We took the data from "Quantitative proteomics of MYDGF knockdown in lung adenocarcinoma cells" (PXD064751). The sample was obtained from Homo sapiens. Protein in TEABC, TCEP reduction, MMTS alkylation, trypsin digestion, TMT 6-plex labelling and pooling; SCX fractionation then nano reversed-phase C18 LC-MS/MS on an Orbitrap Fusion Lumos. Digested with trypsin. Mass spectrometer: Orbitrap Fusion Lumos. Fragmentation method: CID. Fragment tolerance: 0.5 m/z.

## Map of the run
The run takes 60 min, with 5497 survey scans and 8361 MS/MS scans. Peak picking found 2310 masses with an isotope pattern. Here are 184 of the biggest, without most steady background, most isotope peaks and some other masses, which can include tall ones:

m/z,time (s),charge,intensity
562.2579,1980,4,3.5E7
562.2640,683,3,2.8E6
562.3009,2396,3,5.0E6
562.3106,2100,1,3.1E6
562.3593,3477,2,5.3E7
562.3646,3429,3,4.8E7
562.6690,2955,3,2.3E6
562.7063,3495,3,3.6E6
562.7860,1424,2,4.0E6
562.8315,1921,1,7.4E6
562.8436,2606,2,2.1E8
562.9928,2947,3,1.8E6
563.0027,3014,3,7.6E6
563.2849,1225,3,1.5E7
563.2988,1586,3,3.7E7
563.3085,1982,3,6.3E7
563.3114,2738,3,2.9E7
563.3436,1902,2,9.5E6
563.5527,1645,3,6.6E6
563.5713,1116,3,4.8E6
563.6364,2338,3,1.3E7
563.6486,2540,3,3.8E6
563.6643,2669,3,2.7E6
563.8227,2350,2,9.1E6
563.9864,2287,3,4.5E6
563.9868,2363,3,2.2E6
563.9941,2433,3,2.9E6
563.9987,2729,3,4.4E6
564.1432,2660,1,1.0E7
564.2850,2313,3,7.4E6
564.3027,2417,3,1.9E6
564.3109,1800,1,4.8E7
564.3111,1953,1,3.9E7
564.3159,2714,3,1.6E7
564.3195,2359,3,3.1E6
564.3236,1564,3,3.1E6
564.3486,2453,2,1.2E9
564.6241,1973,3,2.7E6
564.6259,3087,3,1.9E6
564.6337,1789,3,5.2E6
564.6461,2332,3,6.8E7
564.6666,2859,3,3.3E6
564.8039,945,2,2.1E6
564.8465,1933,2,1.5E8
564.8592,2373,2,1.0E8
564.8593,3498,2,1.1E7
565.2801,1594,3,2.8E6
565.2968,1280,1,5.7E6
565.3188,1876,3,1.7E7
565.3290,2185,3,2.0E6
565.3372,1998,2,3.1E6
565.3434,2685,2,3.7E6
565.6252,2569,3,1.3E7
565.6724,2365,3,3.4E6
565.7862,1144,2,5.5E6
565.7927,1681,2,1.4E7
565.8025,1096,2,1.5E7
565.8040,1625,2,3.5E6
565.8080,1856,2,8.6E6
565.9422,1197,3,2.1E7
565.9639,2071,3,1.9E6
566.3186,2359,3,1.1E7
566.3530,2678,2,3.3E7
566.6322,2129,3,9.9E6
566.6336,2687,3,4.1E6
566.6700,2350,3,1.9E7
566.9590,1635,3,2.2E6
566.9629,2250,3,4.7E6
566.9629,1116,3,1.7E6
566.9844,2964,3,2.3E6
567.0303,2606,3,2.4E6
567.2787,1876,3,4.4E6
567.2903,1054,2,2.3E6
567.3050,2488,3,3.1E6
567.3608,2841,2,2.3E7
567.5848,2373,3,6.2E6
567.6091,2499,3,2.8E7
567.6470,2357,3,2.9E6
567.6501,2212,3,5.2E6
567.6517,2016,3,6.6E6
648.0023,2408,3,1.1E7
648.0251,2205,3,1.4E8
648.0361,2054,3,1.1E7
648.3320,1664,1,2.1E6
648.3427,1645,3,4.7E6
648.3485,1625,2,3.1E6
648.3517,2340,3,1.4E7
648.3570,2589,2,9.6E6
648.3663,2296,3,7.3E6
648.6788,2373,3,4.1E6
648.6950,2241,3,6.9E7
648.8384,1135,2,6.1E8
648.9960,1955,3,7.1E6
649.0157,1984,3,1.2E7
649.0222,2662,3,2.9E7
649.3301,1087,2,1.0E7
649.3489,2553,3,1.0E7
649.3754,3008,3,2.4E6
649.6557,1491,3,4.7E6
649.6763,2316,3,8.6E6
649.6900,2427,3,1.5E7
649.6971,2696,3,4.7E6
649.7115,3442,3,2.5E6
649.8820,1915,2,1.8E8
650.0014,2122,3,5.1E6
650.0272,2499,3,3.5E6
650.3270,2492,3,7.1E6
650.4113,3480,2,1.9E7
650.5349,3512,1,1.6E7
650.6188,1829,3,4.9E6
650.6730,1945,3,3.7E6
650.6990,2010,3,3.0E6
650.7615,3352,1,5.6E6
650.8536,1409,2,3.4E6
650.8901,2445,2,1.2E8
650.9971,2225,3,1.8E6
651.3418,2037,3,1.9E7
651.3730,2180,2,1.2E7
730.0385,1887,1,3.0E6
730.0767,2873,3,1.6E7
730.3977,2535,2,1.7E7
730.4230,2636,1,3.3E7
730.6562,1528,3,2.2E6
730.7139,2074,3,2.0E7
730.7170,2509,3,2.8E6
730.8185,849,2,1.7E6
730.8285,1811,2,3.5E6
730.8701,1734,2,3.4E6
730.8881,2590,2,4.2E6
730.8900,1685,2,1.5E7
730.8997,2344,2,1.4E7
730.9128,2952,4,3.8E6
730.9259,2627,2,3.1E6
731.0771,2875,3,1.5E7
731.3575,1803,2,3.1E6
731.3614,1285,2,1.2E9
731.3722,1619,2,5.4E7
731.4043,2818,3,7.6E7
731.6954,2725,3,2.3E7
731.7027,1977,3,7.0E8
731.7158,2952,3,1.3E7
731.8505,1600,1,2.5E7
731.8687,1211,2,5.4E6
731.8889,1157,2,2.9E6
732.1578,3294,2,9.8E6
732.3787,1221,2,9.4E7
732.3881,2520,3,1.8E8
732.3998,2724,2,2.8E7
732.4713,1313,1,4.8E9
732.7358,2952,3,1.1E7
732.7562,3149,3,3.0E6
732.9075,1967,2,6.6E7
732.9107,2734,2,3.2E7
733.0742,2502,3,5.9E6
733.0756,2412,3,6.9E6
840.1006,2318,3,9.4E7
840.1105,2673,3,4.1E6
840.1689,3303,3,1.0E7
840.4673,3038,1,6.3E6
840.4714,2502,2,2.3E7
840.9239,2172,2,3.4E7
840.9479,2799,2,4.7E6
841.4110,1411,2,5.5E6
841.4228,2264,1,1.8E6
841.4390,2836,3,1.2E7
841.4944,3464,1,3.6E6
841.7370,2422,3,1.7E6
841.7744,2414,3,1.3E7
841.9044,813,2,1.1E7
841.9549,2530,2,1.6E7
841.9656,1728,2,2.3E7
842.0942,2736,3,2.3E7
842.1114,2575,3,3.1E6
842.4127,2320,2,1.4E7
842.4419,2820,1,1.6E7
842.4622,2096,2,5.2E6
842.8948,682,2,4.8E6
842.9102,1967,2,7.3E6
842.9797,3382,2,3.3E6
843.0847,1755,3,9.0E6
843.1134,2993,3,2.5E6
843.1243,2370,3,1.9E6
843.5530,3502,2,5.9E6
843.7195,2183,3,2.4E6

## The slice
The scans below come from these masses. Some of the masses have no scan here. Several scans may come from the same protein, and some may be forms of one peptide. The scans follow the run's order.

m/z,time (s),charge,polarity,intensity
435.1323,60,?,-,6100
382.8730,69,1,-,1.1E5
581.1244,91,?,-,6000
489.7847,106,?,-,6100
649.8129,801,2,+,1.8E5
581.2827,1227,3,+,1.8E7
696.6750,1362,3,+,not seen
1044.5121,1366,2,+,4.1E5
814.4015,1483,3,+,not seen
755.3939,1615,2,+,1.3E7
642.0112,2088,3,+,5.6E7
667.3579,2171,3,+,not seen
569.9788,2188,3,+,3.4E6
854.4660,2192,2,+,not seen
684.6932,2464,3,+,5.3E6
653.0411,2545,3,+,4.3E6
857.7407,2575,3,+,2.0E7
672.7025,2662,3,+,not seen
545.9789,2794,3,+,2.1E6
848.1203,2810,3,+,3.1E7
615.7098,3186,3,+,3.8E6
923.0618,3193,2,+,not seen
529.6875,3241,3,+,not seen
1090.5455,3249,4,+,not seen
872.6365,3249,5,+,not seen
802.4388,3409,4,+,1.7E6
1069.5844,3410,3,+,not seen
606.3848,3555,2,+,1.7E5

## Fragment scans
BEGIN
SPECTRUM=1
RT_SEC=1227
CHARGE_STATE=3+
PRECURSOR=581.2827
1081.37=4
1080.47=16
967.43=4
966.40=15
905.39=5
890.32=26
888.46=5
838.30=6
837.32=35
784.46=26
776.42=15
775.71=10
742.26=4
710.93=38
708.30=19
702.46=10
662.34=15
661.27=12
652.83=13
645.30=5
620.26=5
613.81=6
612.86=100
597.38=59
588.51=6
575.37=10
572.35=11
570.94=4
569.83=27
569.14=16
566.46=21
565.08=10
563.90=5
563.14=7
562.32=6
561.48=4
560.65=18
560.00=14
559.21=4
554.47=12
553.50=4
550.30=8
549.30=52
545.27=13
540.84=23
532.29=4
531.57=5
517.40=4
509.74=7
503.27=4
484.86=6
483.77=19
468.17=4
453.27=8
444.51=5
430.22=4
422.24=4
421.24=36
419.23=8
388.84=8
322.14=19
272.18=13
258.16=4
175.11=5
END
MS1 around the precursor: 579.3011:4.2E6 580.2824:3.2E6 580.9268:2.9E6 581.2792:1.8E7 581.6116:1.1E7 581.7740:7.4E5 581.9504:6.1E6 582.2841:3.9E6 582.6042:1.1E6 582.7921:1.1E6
Proposed peptide: [+229.1629]-AEDYEENLQVM[+15.9949]R (confidence 99%)
From: Kinesin-like protein KIF23 (KIF23, Q02241)
Explained peaks: y1+ at 175.11, y2+ at 322.14, y3+ at 421.24, y4+ at 549.30, y5+ at 662.34, y6+ at 776.42, y6++ at 388.84, y7+ at 905.39, y7++ at 453.27, b2+ at 430.22, b3+ at 545.27, b4+ at 708.30, b5+ at 837.32, b5++ at 419.23, b6+ at 966.40, b6++ at 483.77, b7+ at 1080.47, b7++ at 540.84, b8++ at 597.38, b9++ at 661.27, b10++ at 710.93, b11++ at 784.46, y5-NH3+ at 645.30, y7-NH3+ at 888.46, prec-H2O+++ at 575.37, y3+ M+1 at 422.24, y4+ M+1 at 550.30, b5+ M+1 at 838.30, b6+ M+1 at 967.43, b7+ M+1 at 1081.37

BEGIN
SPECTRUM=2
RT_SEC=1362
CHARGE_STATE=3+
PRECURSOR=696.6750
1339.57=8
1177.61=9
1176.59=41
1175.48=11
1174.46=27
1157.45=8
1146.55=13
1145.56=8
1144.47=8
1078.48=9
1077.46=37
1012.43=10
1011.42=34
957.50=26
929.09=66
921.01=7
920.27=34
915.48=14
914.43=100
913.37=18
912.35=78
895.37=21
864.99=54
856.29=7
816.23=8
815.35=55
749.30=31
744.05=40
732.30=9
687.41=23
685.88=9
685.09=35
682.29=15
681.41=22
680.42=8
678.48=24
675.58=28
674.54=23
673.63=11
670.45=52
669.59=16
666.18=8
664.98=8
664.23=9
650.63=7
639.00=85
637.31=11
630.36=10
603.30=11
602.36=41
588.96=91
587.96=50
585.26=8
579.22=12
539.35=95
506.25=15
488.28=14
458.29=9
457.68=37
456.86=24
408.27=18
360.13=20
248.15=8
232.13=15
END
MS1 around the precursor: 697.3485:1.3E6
Proposed peptide: [+229.1629]-DGEVGGAVYVYM[+15.9949]NQQGR (confidence 99%)
From: Integrin alpha-6 (ITGA6, P23229)
Explained peaks: y2+ at 232.13, y3+ at 360.13, y4+ at 488.28, y5+ at 602.36, y6+ at 749.30, y7+ at 912.35, y7++ at 456.86, y8+ at 1011.42, y8++ at 506.25, y9+ at 1174.46, y9++ at 587.96, y10++ at 637.31, b4+ at 630.36, b5+ at 687.41, b7+ at 815.35, b7++ at 408.27, b8+ at 914.43, b8++ at 457.68, b9+ at 1077.46, b9++ at 539.35, b10+ at 1176.59, b10++ at 588.96, b11+ at 1339.57, b11++ at 670.45, b12++ at 744.05, b14++ at 864.99, b15++ at 929.09, b16++ at 957.50, y5-NH3+ at 585.26, y6-NH3+ at 732.30, y7-NH3+ at 895.37, y9-NH3+ at 1157.45, y5+ M+1 at 603.30, b7+ M+1 at 816.23, y7+ M+1 at 913.37, b8+ M+1 at 915.48, y8+ M+1 at 1012.43, b9+ M+1 at 1078.48, y9+ M+1 at 1175.48, b10+ M+1 at 1177.61

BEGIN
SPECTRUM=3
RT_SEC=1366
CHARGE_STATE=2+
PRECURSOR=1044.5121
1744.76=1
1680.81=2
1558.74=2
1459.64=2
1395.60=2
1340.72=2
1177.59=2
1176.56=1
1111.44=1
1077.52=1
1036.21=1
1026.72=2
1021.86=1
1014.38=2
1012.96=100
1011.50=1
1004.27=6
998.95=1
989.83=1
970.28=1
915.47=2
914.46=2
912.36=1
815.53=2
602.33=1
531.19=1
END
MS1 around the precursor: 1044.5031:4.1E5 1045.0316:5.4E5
The same neutral mass as scan 2, in a different charge state and at about the same time. Shared peaks include that scan's b7+, b8+, b9+, b10+ and y7+.
Proposed peptide: [+229.1629]-DGEVGGAVYVYM[+15.9949]NQQGR (confidence 90%)
From: Integrin alpha-6 (ITGA6, P23229)
Explained peaks: y7+ at 912.36, b7+ at 815.53, b8+ at 914.46, b9+ at 1077.52, b10+ at 1176.56

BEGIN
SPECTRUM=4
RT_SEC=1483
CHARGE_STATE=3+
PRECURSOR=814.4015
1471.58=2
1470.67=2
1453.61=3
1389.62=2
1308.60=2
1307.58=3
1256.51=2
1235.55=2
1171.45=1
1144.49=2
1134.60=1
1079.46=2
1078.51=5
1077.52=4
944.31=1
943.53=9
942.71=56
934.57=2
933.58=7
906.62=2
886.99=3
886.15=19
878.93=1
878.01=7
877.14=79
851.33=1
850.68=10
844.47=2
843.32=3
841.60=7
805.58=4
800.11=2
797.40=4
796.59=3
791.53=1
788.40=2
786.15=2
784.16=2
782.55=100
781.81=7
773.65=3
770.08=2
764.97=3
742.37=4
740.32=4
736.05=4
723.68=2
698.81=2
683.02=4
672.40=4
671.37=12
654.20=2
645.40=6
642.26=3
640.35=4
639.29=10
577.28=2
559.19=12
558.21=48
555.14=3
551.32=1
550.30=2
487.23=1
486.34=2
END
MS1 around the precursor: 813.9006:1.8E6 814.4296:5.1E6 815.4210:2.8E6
Proposed peptide: [+229.1629]-TPQQEETTYYQTALPGNDR (confidence 99%)
From: Ubiquitin carboxyl-terminal hydrolase 25 (USP25, Q9UHP3)
Explained peaks: y5+ at 558.21, y6+ at 671.37, y7+ at 742.37, y8+ at 843.32, b9+ at 1307.58, b10++ at 736.05, b12++ at 850.68, b13++ at 886.15, b14++ at 942.71, b9-H2O++ at 645.40, b12-H2O++ at 841.60, b13-H2O++ at 877.14, b14-H2O++ at 933.58, y5+ M+1 at 559.19, y6+ M+1 at 672.40, y8+ M+1 at 844.47, b9+ M+1 at 1308.60

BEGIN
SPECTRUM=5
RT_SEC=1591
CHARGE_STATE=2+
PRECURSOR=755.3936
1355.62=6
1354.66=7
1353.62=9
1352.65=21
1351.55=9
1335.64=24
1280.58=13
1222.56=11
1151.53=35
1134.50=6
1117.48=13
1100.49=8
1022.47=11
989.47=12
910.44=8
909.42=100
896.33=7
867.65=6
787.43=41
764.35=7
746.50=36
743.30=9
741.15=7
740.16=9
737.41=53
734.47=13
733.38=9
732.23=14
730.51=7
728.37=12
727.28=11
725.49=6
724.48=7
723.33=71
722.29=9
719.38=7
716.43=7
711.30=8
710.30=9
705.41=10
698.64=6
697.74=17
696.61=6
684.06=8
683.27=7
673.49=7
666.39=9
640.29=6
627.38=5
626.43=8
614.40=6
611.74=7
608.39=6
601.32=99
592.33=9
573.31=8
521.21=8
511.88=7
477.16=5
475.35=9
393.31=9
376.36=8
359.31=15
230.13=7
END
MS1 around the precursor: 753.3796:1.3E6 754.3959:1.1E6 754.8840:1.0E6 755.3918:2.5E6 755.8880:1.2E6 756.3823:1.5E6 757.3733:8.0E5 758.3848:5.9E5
Proposed peptide: [+229.1629]-YQSDADLEALR (confidence 99%)
From: Apoptosis-stimulating of p53 protein 1 (PPP1R13B, Q96KQ4)
Explained peaks: y3+ at 359.31, y5+ at 601.32, y6+ at 716.43, y7+ at 787.43, y9+ at 989.47, y10+ at 1117.48, b1+ at 393.31, b2+ at 521.21, b3+ at 608.39, b4+ at 723.33, b6+ at 909.42, b7+ at 1022.47, b8+ at 1151.53, b9+ at 1222.56, b10+ at 1335.64, y10-NH3+ at 1100.49, b4-H2O+ at 705.41, b8-NH3+ at 1134.50, prec-H2O++ at 746.50, b4+ M+1 at 724.48, b6+ M+1 at 910.44

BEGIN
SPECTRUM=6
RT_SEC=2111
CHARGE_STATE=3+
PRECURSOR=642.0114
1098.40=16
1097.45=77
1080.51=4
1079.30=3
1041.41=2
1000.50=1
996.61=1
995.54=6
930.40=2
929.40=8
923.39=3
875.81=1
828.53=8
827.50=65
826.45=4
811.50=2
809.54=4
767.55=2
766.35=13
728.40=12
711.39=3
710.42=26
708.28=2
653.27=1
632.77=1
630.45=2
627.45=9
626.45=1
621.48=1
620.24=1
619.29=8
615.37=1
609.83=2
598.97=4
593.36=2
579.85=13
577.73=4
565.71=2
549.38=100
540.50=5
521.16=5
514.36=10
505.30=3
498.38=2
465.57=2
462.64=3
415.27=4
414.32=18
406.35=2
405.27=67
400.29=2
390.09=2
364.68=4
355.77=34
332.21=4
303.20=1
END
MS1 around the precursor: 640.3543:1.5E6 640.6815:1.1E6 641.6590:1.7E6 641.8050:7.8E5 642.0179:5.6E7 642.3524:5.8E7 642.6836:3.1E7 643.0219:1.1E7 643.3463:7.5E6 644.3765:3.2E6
Proposed peptide: [+229.1629]-NAVITVPAYFNDSQR (confidence 99%)
From: Stress-70 protein, mitochondrial (HSPA9, P38646) (or a close relative)
Explained peaks: y4+ at 505.30, y5+ at 619.29, y6+ at 766.35, y7+ at 929.40, y9+ at 1097.45, y9++ at 549.38, y10++ at 598.97, b2+ at 415.27, b3+ at 514.36, b4+ at 627.45, b5+ at 728.40, b6+ at 827.50, b6++ at 414.32, b8+ at 995.54, b9++ at 579.85, b13++ at 811.50, y9-NH3+ at 1080.51, b6-H2O+ at 809.54, b11++ or b5-H2O+ at 710.42, y5+ M+1 at 620.24, b6+ M+1 at 828.53, y7+ M+1 at 930.40, b8+ M+1 at 996.61, y9+ M+1 at 1098.40

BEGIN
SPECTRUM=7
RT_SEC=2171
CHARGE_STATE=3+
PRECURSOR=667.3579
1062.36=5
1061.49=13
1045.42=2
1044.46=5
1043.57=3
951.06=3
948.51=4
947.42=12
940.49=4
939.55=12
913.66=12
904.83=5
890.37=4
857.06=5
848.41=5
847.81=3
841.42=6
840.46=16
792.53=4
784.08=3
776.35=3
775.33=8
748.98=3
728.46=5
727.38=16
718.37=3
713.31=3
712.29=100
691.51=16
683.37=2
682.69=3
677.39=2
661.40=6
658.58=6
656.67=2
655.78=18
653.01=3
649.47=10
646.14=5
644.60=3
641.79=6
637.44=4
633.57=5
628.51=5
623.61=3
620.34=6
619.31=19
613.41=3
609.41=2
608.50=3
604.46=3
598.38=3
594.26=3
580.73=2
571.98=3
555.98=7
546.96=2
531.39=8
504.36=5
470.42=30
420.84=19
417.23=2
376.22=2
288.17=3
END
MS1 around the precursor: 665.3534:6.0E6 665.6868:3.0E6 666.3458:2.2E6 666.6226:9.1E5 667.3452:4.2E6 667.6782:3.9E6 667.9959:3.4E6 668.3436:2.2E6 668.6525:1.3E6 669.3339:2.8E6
Proposed peptide: [+229.1629]-GTPLELVNGDGVDSEIR (confidence 99%)
From: Phosphatidylinositol 4-kinase beta (PI4KB, Q9UBF8)
Explained peaks: y2+ at 288.17, y3+ at 417.23, y4+ at 504.36, y5+ at 619.31, y6+ at 718.37, y7+ at 775.33, y8+ at 890.37, y9+ at 947.42, y10+ at 1061.49, y10++ at 531.39, y11++ at 580.73, y12++ at 637.44, b4+ at 598.38, b5+ at 727.38, b6+ at 840.46, b6++ at 420.84, b7+ at 939.55, b7++ at 470.42, b11++ at 641.79, b12++ at 691.51, b16++ at 913.66, y5+ M+1 at 620.34, b5+ M+1 at 728.46, y7+ M+1 at 776.35, b6+ M+1 at 841.42, b7+ M+1 at 940.49, y9+ M+1 at 948.51, y10+ M+1 at 1062.36

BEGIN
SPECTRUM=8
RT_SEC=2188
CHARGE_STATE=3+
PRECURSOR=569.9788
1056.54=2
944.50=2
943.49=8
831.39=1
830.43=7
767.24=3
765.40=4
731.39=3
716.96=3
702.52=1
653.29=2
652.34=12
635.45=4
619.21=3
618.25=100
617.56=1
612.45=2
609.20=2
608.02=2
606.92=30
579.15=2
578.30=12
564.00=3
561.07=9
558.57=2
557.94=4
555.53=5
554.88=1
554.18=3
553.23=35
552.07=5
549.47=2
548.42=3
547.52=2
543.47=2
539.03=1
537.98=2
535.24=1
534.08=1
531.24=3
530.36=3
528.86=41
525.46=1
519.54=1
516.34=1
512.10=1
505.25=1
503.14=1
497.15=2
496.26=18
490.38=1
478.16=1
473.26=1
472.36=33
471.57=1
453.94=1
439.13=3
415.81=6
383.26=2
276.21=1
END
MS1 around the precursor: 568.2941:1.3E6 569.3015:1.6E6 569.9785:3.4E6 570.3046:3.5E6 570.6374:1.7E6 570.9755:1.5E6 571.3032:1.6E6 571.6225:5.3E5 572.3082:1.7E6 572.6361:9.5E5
Proposed peptide: [+229.1629]-SDIGEVILVGGM[+31.9898]TR (confidence 90%)
From: Stress-70 protein, mitochondrial (HSPA9, P38646)
Explained peaks: y3+ at 439.13, y4+ at 496.26, y5+ at 553.23, y6+ at 652.34, y7+ at 765.40, y7++ at 383.26, b5+ at 731.39, b6+ at 830.43, b7+ at 943.49, b7++ at 472.36, b8+ at 1056.54, b8++ at 528.86, b9++ at 578.30, b10++ at 606.92, b11++ at 635.45, b12++ at 716.96, prec-H2O+++ at 564.00, y4+ M+1 at 497.15, y5+ M+1 at 554.18, y6+ M+1 at 653.29, b6+ M+1 at 831.39, b7+ M+1 at 944.50

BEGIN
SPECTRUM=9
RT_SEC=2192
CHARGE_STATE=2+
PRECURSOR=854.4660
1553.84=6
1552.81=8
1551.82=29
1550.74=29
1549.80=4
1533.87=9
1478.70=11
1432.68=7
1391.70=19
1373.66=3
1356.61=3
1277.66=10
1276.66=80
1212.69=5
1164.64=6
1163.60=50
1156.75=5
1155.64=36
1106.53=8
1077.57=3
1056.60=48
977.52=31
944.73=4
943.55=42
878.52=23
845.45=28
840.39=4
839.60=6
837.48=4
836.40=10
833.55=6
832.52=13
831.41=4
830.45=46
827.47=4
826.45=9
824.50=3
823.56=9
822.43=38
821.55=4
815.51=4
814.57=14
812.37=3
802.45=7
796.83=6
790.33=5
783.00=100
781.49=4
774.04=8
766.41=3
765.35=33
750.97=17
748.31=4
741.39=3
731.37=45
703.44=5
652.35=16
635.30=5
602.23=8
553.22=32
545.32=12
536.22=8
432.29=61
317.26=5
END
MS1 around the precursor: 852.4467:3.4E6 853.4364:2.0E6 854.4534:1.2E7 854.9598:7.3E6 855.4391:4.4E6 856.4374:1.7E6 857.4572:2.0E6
Same neutral mass as scan 8, in a different charge state and at about the same time. Recurring here: that scan's b5+, b6+, b7+, b8+, y5+, y6+ and y7+.
Proposed peptide: [+229.1629]-SDIGEVILVGGM[+31.9898]TR (confidence 85%)
From: Stress-70 protein, mitochondrial (HSPA9, P38646)
Explained peaks: y5+ at 553.22, y6+ at 652.35, y7+ at 765.35, y8+ at 878.52, y9+ at 977.52, y10+ at 1106.53, y11+ at 1163.60, y12+ at 1276.66, y13+ at 1391.70, b1+ at 317.26, b2+ at 432.29, b3+ at 545.32, b4+ at 602.23, b5+ at 731.37, b6+ at 830.45, b7+ at 943.55, b8+ at 1056.60, b9+ at 1155.64, b10+ at 1212.69, b12+ at 1432.68, b13+ at 1533.87, y5-NH3+ at 536.22, y6-NH3+ at 635.30, y7-NH3+ at 748.31, y13-H2O+ at 1373.66, b6-H2O+ at 812.37, a5+ at 703.44, a6+ at 802.45, prec-H2O++ at 845.45, y7+ M+1 at 766.41, b6+ M+1 at 831.41, b7+ M+1 at 944.73, b9+ M+1 at 1156.75, y11+ M+1 at 1164.64, y12+ M+1 at 1277.66

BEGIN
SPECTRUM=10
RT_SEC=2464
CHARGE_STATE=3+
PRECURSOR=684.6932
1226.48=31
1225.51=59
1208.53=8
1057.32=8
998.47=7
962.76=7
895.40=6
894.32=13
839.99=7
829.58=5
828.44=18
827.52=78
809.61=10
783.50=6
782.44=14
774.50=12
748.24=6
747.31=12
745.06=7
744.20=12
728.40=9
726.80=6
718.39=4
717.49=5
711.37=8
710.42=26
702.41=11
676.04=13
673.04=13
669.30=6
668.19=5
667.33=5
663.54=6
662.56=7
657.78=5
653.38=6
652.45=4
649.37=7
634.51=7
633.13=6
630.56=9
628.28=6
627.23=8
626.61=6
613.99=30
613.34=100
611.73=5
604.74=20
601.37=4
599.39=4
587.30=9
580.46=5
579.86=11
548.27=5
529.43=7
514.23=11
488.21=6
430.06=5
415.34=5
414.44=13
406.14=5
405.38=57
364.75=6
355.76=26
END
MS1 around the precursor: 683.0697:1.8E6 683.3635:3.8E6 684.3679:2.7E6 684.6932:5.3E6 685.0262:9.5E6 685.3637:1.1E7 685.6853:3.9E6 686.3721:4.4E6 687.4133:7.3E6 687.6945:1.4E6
Compared with scan 6, this peptide measures about 128.05 Da heavier. Shared peaks include that scan's b3+, b4+, b5+, b6+, b6++ and b9++. Moved by the same mass, divided by the ion's charge: scan 6's y5+ to 747.31 (y6+ here), y6+ to 894.32 (y7+ here), y9+ to 1225.51 (y10+ here), y9++ to 613.34 (y10++ here).
Proposed peptide: [+229.1629]-NAVITVPAYFNDSQRQ (confidence 90%)
From: Stress-70 protein, mitochondrial (HSPA9, P38646) (or a close relative)
Explained peaks: y6+ at 747.31, y7+ at 894.32, y8++ at 529.43, y10+ at 1225.51, y10++ at 613.34, b3+ at 514.23, b4+ at 627.23, b5+ at 728.40, b6+ at 827.52, b6++ at 414.44, b9++ at 579.86, b10++ at 653.38, y10-NH3+ at 1208.53, a4+ at 599.39, y10-NH3++ or y10-H2O++ at 604.74, b5-H2O+ or b11++ at 710.42, y6+ M+1 at 748.24, b6+ M+1 at 828.44, y7+ M+1 at 895.40, y10+ M+1 at 1226.48

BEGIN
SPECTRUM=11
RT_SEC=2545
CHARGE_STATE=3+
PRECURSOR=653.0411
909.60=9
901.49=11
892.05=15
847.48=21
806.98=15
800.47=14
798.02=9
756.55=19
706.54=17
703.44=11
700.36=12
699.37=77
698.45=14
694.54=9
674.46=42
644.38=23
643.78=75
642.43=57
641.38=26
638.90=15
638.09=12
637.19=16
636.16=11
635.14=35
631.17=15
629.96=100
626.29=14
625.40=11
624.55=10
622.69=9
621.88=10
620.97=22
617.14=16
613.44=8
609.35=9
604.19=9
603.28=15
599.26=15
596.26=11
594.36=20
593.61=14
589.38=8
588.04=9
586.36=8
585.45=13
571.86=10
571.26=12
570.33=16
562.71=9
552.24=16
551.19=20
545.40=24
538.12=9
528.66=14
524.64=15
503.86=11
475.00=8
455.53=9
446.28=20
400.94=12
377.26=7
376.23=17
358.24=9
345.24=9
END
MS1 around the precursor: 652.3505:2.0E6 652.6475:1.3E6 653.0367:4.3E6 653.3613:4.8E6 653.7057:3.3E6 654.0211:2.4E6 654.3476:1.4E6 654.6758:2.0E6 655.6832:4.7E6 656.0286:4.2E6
Proposed peptide: [+229.1629]-QVLEPLM[+15.9949]NLEVTVAR (confidence 99%)
From: Ribosome-releasing factor 2, mitochondrial (GFM2, Q969S9)
Explained peaks: y3+ at 345.24, y4+ at 446.28, y5+ at 545.40, y6+ at 674.46, y8+ at 901.49, y11++ at 629.96, y12++ at 694.54, y14++ at 800.47, b1+ at 358.24, b3+ at 570.33, b4+ at 699.37, b6+ at 909.60, b9++ at 642.43, b11++ at 756.55, b12++ at 806.98, b14++ at 892.05, b4+ M+1 at 700.36

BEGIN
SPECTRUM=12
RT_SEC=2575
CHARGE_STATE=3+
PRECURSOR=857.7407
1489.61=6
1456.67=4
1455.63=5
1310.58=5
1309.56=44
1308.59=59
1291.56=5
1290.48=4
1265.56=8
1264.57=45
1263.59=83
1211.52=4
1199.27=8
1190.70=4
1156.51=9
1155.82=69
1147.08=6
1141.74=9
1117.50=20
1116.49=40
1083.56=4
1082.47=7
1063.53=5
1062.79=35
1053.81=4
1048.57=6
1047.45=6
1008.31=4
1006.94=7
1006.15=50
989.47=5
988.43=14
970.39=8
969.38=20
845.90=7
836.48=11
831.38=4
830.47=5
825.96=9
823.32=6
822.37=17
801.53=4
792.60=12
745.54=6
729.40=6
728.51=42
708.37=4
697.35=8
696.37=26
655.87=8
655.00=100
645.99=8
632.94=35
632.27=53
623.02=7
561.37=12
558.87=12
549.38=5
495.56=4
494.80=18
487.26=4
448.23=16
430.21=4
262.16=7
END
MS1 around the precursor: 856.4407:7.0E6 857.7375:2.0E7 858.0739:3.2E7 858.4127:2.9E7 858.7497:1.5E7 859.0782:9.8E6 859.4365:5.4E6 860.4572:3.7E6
Proposed peptide: [+229.1629]-ATFM[+15.9949]YEQFPELM[+31.9898]NMLWSR (confidence 65%); alternatively [+229.1629]-ATFM[+15.9949]YEQFPELMNM[+31.9898]LWSR (confidence 25%)
Localization is not certain.
From: Clathrin interactor 1 (CLINT1, Q14677)
Explained peaks under the best match: y2+ at 262.16, y3+ at 448.23, y4+ at 561.37, y7+ at 969.38, y8+ at 1082.47, y9+ at 1211.52, y10+ at 1308.59, y10++ at 655.00, y11+ at 1455.63, y11++ at 728.51, y12++ at 792.60, b3+ at 549.38, b4+ at 696.37, b6+ at 988.43, b6++ at 494.80, b7+ at 1116.49, b7++ at 558.87, b8+ at 1263.59, b8++ at 632.27, b10+ at 1489.61, b10++ at 745.54, b14++ at 1006.15, b15++ at 1062.79, b16++ at 1155.82, b17++ at 1199.27, y10-NH3+ at 1291.56, b4+ M+1 at 697.35, b6+ M+1 at 989.47, y8+ M+1 at 1083.56, b7+ M+1 at 1117.50, b8+ M+1 at 1264.57, y10+ M+1 at 1309.56, y11+ M+1 at 1456.67

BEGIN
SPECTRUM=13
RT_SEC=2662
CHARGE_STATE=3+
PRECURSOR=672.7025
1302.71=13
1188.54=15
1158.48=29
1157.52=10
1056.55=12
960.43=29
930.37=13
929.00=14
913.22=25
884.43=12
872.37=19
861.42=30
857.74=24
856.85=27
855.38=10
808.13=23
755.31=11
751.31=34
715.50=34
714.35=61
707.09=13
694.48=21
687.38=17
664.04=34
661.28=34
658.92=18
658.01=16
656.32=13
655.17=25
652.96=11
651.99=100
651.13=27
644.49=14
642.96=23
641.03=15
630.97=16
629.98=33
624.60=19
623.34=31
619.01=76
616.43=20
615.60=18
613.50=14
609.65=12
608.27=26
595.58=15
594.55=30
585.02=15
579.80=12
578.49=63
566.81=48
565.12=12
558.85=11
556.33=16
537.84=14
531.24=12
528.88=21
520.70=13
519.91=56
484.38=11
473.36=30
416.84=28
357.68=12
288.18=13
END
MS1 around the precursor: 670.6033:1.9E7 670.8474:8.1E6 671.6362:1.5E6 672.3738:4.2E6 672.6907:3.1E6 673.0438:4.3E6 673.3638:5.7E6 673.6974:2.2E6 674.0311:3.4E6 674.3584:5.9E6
Proposed peptide: [+229.1629]-LIEAVETAVM[+15.9949]PQWQR (confidence 90%)
From: Alanine--tRNA ligase, mitochondrial (AARS2, Q5JTZ9)
Explained peaks: y5+ at 714.35, y5++ at 357.68, y6+ at 861.42, y7+ at 960.43, y9++ at 566.81, b6+ at 884.43, b8+ at 1056.55, b8++ at 528.88, b9++ at 578.49, b10+ at 1302.71, b10++ at 651.99, b7-H2O++ at 484.38, b8-H2O++ at 519.91, b10-H2O++ at 642.96, b5+ or b12-H2O++ at 755.31, y5+ M+1 at 715.50

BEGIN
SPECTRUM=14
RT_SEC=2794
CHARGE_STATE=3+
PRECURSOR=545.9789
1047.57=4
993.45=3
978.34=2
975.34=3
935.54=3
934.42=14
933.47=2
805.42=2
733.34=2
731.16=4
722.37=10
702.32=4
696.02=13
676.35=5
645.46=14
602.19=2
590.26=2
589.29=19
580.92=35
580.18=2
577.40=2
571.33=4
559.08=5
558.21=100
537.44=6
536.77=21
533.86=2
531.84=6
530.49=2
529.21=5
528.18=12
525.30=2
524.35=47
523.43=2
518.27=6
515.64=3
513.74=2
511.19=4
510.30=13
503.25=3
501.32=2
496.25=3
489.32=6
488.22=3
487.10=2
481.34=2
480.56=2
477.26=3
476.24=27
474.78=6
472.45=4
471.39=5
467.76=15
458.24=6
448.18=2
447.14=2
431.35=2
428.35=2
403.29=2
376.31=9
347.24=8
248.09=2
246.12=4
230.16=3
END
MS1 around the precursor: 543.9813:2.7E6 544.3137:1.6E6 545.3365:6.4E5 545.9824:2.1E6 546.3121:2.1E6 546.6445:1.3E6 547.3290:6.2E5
Proposed peptide: [+229.1629]-FVTVEELLETAR (confidence 99%)
From: T-complex protein 11-like protein 1 (TCP11L1, Q9NUJ3)
Explained peaks: y2+ at 246.12, y3+ at 347.24, y5+ at 589.29, y6+ at 702.32, b3+ at 577.40, b4+ at 676.35, b5+ at 805.42, b6+ at 934.42, b6++ at 467.76, b7+ at 1047.57, b7++ at 524.35, b9++ at 645.46, b10++ at 696.02, b11-H2O++ at 722.37, y4+ or b2+ at 476.24, y10++ or b8++ at 580.92, y5+ M+1 at 590.26, b6+ M+1 at 935.54

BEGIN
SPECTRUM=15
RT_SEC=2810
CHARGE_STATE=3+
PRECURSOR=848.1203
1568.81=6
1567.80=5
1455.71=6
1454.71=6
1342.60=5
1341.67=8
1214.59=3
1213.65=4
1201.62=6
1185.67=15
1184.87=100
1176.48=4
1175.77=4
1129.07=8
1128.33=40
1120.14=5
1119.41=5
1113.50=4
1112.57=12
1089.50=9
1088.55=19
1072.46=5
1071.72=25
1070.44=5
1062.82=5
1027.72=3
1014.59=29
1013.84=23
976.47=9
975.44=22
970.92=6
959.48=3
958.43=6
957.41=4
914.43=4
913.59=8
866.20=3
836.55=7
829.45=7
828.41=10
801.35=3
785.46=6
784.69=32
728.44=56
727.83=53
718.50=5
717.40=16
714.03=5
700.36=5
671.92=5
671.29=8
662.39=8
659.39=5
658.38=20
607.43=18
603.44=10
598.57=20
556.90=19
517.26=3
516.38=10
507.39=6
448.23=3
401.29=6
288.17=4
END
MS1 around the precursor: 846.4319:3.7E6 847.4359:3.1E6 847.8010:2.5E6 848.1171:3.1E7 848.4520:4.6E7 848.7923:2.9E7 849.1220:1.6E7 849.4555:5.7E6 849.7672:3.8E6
Proposed peptide: [+229.1629]-AM[+15.9949]PLPEEVTQILEENSDLIR (confidence 99%)
From: Elongation factor-like GTPase 1 (EFL1, Q7Z2Z2)
Explained peaks: y2+ at 288.17, y3+ at 401.29, y4+ at 516.38, y5+ at 603.44, y6+ at 717.40, y8+ at 975.44, y9+ at 1088.55, y10+ at 1201.62, b2+ at 448.23, b4+ at 658.38, b8+ at 1112.57, b8++ at 556.90, b9+ at 1213.65, b9++ at 607.43, b10+ at 1341.67, b10++ at 671.29, b11+ at 1454.71, b11++ at 727.83, b12+ at 1567.80, b12++ at 784.69, b14++ at 913.59, b16++ at 1013.84, b17++ at 1071.72, b18++ at 1128.33, b19++ at 1184.87, y6-NH3+ at 700.36, y7-H2O+ at 828.41, y8-H2O+ at 957.41, y8-NH3+ at 958.43, b10-H2O++ at 662.39, b19-H2O++ at 1175.77, b4+ M+1 at 659.39, y6+ M+1 at 718.50, y8-NH3+ M+1 at 959.48, y8+ M+1 at 976.47, y9+ M+1 at 1089.50, b8+ M+1 at 1113.50, b9+ M+1 at 1214.59, b10+ M+1 at 1342.60, b11+ M+1 at 1455.71

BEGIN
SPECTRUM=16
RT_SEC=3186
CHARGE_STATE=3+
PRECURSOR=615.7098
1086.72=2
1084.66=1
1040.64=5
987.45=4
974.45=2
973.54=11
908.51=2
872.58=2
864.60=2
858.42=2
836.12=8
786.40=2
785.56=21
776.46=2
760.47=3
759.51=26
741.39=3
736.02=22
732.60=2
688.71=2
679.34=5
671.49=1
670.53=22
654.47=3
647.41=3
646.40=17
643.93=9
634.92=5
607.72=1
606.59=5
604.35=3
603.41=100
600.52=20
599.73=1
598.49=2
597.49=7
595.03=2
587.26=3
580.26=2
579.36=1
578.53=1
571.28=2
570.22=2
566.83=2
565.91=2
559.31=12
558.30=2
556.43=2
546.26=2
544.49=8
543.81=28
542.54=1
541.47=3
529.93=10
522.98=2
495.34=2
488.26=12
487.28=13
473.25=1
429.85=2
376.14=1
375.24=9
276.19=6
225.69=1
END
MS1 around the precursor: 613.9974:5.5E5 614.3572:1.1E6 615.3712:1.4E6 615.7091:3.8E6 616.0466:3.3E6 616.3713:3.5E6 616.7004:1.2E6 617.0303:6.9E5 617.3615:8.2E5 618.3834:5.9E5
Proposed peptide: [+229.1629]-VVLLGM[+15.9949]DILSALVTR (confidence 99%)
From: CLIP-associating protein 1 (CLASP1, Q7Z460)
Explained peaks: y2+ at 276.19, y3+ at 375.24, y5+ at 559.31, y6+ at 646.40, y7+ at 759.51, y8+ at 872.58, y9+ at 987.45, b3+ at 541.47, b4+ at 654.47, b7+ at 973.54, b7++ at 487.28, b8++ at 543.81, b9++ at 600.52, b11++ at 679.34, b12++ at 736.02, b13++ at 785.56, b14++ at 836.12, y7-H2O+ at 741.39, b10-H2O++ at 634.92, b11-H2O++ at 670.53, b10++ or y12-H2O++ at 643.93, y3+ M+1 at 376.14, b3+ M+1 at 542.54, y6+ M+1 at 647.41, y7+ M+1 at 760.47, b7+ M+1 at 974.45

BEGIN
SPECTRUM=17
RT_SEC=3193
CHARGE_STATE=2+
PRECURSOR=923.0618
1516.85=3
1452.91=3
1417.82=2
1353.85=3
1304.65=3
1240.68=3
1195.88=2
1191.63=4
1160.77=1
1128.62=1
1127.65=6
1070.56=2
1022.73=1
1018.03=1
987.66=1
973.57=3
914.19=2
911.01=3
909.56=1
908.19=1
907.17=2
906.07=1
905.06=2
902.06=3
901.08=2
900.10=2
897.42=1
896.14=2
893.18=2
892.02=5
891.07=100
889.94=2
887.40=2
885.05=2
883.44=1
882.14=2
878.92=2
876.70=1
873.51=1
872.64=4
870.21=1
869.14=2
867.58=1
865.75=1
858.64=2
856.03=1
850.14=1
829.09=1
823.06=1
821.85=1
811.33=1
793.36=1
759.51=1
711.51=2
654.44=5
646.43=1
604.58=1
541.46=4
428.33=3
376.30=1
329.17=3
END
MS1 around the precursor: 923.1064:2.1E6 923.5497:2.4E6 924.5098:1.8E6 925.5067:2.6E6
The same neutral mass as scan 16, in a different charge state and at about the same time. Shared peaks include scan 16's b3+, b4+, b7+, y6+ and y8+.
Proposed peptide: [+229.1629]-VVLLGM[+15.9949]DILSALVTR (confidence 99%)
From: CLIP-associating protein 1 (CLASP1, Q7Z460)
Explained peaks: y6+ at 646.43, y8+ at 872.64, y11+ at 1191.63, y12+ at 1304.65, y13+ at 1417.82, y14+ at 1516.85, b1+ at 329.17, b2+ at 428.33, b3+ at 541.46, b4+ at 654.44, b7+ at 973.57, b12-H2O+ at 1452.91, y8+ M+1 at 873.51

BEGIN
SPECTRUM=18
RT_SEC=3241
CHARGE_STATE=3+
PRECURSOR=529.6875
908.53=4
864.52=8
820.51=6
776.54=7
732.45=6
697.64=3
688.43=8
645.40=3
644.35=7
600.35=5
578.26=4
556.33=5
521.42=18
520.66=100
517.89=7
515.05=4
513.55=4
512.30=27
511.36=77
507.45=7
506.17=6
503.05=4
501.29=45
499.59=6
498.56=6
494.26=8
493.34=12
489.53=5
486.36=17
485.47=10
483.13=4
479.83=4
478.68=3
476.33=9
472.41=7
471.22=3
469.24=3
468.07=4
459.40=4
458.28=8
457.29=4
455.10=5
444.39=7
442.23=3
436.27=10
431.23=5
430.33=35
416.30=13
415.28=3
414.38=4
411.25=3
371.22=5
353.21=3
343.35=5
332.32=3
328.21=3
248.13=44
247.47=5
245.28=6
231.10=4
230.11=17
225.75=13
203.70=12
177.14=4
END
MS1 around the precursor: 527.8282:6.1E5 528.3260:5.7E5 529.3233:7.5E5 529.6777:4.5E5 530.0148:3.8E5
Proposed peptide: no reliable match

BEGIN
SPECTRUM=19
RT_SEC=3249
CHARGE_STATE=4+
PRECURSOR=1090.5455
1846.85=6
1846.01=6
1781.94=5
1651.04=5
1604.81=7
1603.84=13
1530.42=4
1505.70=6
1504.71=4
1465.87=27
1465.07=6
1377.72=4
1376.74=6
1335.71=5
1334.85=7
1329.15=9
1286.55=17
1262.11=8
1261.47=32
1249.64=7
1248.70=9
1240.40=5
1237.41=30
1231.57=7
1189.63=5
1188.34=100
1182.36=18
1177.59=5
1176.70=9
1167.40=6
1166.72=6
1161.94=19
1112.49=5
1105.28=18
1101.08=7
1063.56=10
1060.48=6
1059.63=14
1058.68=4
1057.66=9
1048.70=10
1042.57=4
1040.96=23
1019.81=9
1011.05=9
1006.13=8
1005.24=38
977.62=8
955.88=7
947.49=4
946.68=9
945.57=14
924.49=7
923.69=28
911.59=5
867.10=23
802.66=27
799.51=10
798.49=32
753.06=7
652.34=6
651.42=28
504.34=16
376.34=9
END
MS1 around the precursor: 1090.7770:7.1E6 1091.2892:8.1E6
Proposed peptide: [+229.1629]-FWNELEEAQQVELYAELQAM[+15.9949]NFEELNFFFQK[+229.1629] (confidence 99%)
From: UDP-N-acetylhexosamine pyrophosphorylase (UAP1, Q16222)
Explained peaks: y1+ at 376.34, y2+ at 504.34, y3+ at 651.42, y4+ at 798.49, y5+ at 945.57, y6+ at 1059.63, y14++ at 1019.81, b6+ at 1048.70, b8+ at 1248.70, b9+ at 1376.74, b10+ at 1504.71, b11+ at 1603.84, b11++ at 802.66, b12++ at 867.10, b13+ at 1846.01, b13++ at 923.69, b14++ at 1005.24, b15++ at 1040.96, b16++ at 1105.28, b17++ at 1161.94, b19++ at 1261.47, b20++ at 1334.85, b25++ at 1651.04, y6-NH3+ at 1042.57, b8-NH3+ at 1231.57, y3+ M+1 at 652.34, y4+ M+1 at 799.51, y5+ M+1 at 946.68, y6+ M+1 at 1060.48, b8+ M+1 at 1249.64, b9+ M+1 at 1377.72, b11+ M+1 at 1604.81, b13+ M+1 at 1846.85

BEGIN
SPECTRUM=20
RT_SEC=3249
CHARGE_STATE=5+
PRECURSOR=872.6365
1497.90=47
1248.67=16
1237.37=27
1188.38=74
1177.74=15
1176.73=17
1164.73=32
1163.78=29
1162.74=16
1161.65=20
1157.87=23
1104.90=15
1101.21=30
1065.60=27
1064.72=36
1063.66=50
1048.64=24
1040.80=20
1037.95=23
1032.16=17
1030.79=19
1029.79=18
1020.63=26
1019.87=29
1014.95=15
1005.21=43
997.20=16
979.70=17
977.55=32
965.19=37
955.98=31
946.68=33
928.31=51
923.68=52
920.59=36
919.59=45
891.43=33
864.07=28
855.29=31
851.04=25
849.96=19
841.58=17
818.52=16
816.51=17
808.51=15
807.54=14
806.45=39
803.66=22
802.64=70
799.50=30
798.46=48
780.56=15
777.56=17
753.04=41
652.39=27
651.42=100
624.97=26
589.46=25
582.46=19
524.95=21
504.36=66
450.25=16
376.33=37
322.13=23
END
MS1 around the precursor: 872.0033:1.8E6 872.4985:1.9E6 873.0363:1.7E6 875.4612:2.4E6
Same neutral mass as scan 19, in a different charge state and at about the same time. The peaks in common include that scan's b6+, b8+, b15++, b17++, y1+, y2+, y3+ and y4+.
Proposed peptide: [+229.1629]-FWNELEEAQQVELYAELQAM[+15.9949]NFEELNFFFQK[+229.1629] (confidence 90%)
From: UDP-N-acetylhexosamine pyrophosphorylase (UAP1, Q16222)
Explained peaks: y1+ at 376.33, y2+ at 504.36, y3+ at 651.42, y4+ at 798.46, b4+ at 806.45, b5+ at 919.59, b6+ at 1048.64, b6++ at 524.95, b7++ at 589.46, b8+ at 1248.67, b8++ at 624.97, b15++ at 1040.80, b17++ at 1161.65, y4-H2O+ or y10-H2O++ at 780.56, y3+ M+1 at 652.39, y4+ M+1 at 799.50, b4+ M+1 at 807.54

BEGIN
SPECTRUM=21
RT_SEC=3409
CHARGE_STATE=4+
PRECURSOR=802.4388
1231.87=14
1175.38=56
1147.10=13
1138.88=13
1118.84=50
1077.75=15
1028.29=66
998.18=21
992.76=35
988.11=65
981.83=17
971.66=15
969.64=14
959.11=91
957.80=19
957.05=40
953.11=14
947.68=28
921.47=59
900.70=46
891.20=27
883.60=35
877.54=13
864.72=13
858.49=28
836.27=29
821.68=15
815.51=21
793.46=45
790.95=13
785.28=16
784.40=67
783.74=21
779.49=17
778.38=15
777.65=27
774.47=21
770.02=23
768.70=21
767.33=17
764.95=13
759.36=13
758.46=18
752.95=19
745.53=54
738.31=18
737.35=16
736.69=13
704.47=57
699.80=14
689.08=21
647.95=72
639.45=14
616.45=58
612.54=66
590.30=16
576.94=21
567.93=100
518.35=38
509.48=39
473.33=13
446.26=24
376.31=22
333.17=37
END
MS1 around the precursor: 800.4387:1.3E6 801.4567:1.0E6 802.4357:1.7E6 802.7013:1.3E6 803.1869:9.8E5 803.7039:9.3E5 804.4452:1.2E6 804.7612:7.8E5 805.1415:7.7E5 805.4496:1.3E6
Proposed peptide: [+229.1629]-M[+15.9949]AAAFNTTVAALEDELTQLILEGLISAR (confidence 99%)
From: COP9 signalosome complex subunit 1 (GPS1, Q13098)
Explained peaks: y3+ at 333.17, y4+ at 446.26, y6+ at 616.45, y7+ at 745.53, y8+ at 858.49, y9+ at 971.66, y14++ at 778.38, y15++ at 836.27, y16++ at 900.70, y17++ at 957.05, y18++ at 992.76, y19++ at 1028.29, y20++ at 1077.75, b4+ at 590.30, b5+ at 737.35, b15++ at 891.20, b16++ at 947.68, b17++ at 998.18, b19++ at 1118.84, b20++ at 1175.38, b21++ at 1231.87

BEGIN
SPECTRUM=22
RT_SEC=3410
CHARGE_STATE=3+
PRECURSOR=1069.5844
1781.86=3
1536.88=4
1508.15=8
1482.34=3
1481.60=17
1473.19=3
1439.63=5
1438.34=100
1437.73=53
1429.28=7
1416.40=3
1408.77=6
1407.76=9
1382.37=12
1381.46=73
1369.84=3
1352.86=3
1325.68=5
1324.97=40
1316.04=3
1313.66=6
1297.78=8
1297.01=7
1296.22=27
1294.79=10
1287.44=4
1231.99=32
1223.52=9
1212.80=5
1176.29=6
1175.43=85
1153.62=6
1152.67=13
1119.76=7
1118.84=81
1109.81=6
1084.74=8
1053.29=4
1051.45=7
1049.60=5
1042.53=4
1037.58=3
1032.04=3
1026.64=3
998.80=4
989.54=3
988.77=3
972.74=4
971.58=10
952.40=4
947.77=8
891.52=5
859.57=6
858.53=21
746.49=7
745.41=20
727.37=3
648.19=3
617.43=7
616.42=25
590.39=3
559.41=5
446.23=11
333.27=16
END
The same neutral mass as scan 21, in a different charge state and at about the same time. Recurring here: that scan's b20++, b21++, y3+, y4+, y6+, y7+, y8+ and y9+.
Proposed peptide: [+229.1629]-M[+15.9949]AAAFNTTVAALEDELTQLILEGLISAR (confidence 99%)
From: COP9 signalosome complex subunit 1 (GPS1, Q13098)
Explained peaks: y3+ at 333.27, y4+ at 446.23, y5+ at 559.41, y6+ at 616.42, y7+ at 745.41, y8+ at 858.53, y9+ at 971.58, y10+ at 1084.74, y11+ at 1212.80, y12+ at 1313.66, b4+ at 590.39, b7+ at 952.40, b9+ at 1152.67, b10+ at 1223.52, b11+ at 1294.79, b12+ at 1407.76, b13+ at 1536.88, b19++ at 1118.84, b20++ at 1175.43, b21++ at 1231.99, b22++ at 1296.22, b23++ at 1324.97, b24++ at 1381.46, b25++ at 1437.73, b26++ at 1481.60, y7-H2O+ at 727.37, b27-H2O++ at 1508.15, y6+ M+1 at 617.43, y7+ M+1 at 746.49, y8+ M+1 at 859.57, y9+ M+1 at 972.74, b9+ M+1 at 1153.62

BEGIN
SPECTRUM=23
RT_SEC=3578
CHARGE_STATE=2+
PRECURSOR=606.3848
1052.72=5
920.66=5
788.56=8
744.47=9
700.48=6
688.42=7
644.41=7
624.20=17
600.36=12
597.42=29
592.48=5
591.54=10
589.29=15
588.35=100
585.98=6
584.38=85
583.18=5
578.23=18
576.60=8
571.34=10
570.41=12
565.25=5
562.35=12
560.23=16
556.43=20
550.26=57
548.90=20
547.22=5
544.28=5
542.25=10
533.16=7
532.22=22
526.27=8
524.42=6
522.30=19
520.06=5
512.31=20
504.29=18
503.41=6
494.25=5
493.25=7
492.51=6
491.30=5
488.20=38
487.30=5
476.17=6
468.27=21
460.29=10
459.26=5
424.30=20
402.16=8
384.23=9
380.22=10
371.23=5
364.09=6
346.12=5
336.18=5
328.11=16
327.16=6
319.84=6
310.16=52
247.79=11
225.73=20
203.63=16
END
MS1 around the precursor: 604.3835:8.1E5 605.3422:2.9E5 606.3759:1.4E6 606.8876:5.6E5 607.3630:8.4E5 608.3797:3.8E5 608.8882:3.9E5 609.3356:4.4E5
Proposed peptide: no peptide assigned

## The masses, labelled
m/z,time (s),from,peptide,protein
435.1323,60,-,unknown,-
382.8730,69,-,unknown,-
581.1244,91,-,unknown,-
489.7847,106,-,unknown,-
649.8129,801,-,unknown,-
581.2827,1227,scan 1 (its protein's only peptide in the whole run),[+229.1629]-AEDYEENLQVM[+15.9949]R,KIF23 (rests on one peptide)
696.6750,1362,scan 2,[+229.1629]-DGEVGGAVYVYM[+15.9949]NQQGR,ITGA6
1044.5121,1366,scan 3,[+229.1629]-DGEVGGAVYVYM[+15.9949]NQQGR,ITGA6
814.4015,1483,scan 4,[+229.1629]-TPQQEETTYYQTALPGNDR,USP25
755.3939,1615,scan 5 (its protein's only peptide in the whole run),[+229.1629]-YQSDADLEALR,PPP1R13B (rests on one peptide)
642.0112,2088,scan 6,[+229.1629]-NAVITVPAYFNDSQR,HSPA9 (or a close relative)
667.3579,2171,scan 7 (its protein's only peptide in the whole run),[+229.1629]-GTPLELVNGDGVDSEIR,PI4KB (rests on one peptide)
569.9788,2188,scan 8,[+229.1629]-SDIGEVILVGGM[+31.9898]TR,HSPA9
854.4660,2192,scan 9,[+229.1629]-SDIGEVILVGGM[+31.9898]TR,HSPA9
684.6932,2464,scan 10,[+229.1629]-NAVITVPAYFNDSQRQ,HSPA9 (or a close relative)
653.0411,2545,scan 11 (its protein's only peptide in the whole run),[+229.1629]-QVLEPLM[+15.9949]NLEVTVAR,GFM2 (rests on one peptide)
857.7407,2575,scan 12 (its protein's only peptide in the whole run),[+229.1629]-ATFM[+15.9949]YEQFPELM[+31.9898]NMLWSR (site uncertain),CLINT1 (rests on one peptide)
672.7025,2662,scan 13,[+229.1629]-LIEAVETAVM[+15.9949]PQWQR,AARS2
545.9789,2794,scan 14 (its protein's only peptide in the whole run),[+229.1629]-FVTVEELLETAR,TCP11L1 (rests on one peptide)
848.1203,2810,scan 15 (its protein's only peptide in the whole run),[+229.1629]-AM[+15.9949]PLPEEVTQILEENSDLIR,EFL1 (rests on one peptide)
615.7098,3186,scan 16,[+229.1629]-VVLLGM[+15.9949]DILSALVTR,CLASP1
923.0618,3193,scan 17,[+229.1629]-VVLLGM[+15.9949]DILSALVTR,CLASP1
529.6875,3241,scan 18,unknown,-
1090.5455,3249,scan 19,[+229.1629]-FWNELEEAQQVELYAELQAM[+15.9949]NFEELNFFFQK[+229.1629],UAP1
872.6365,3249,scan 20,[+229.1629]-FWNELEEAQQVELYAELQAM[+15.9949]NFEELNFFFQK[+229.1629],UAP1
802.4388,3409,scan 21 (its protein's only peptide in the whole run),[+229.1629]-M[+15.9949]AAAFNTTVAALEDELTQLILEGLISAR,GPS1 (rests on one peptide)
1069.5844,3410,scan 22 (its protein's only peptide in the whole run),[+229.1629]-M[+15.9949]AAAFNTTVAALEDELTQLILEGLISAR,GPS1 (rests on one peptide)
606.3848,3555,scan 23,unknown,-

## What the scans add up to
- Scans 6, 8, 9 and 10: 3 peptides of Stress-70 protein, mitochondrial (HSPA9, P38646). These scans cover residues 188-203 and 378-391 of its 679 residues. 2 of the peptides could also come from a close relative.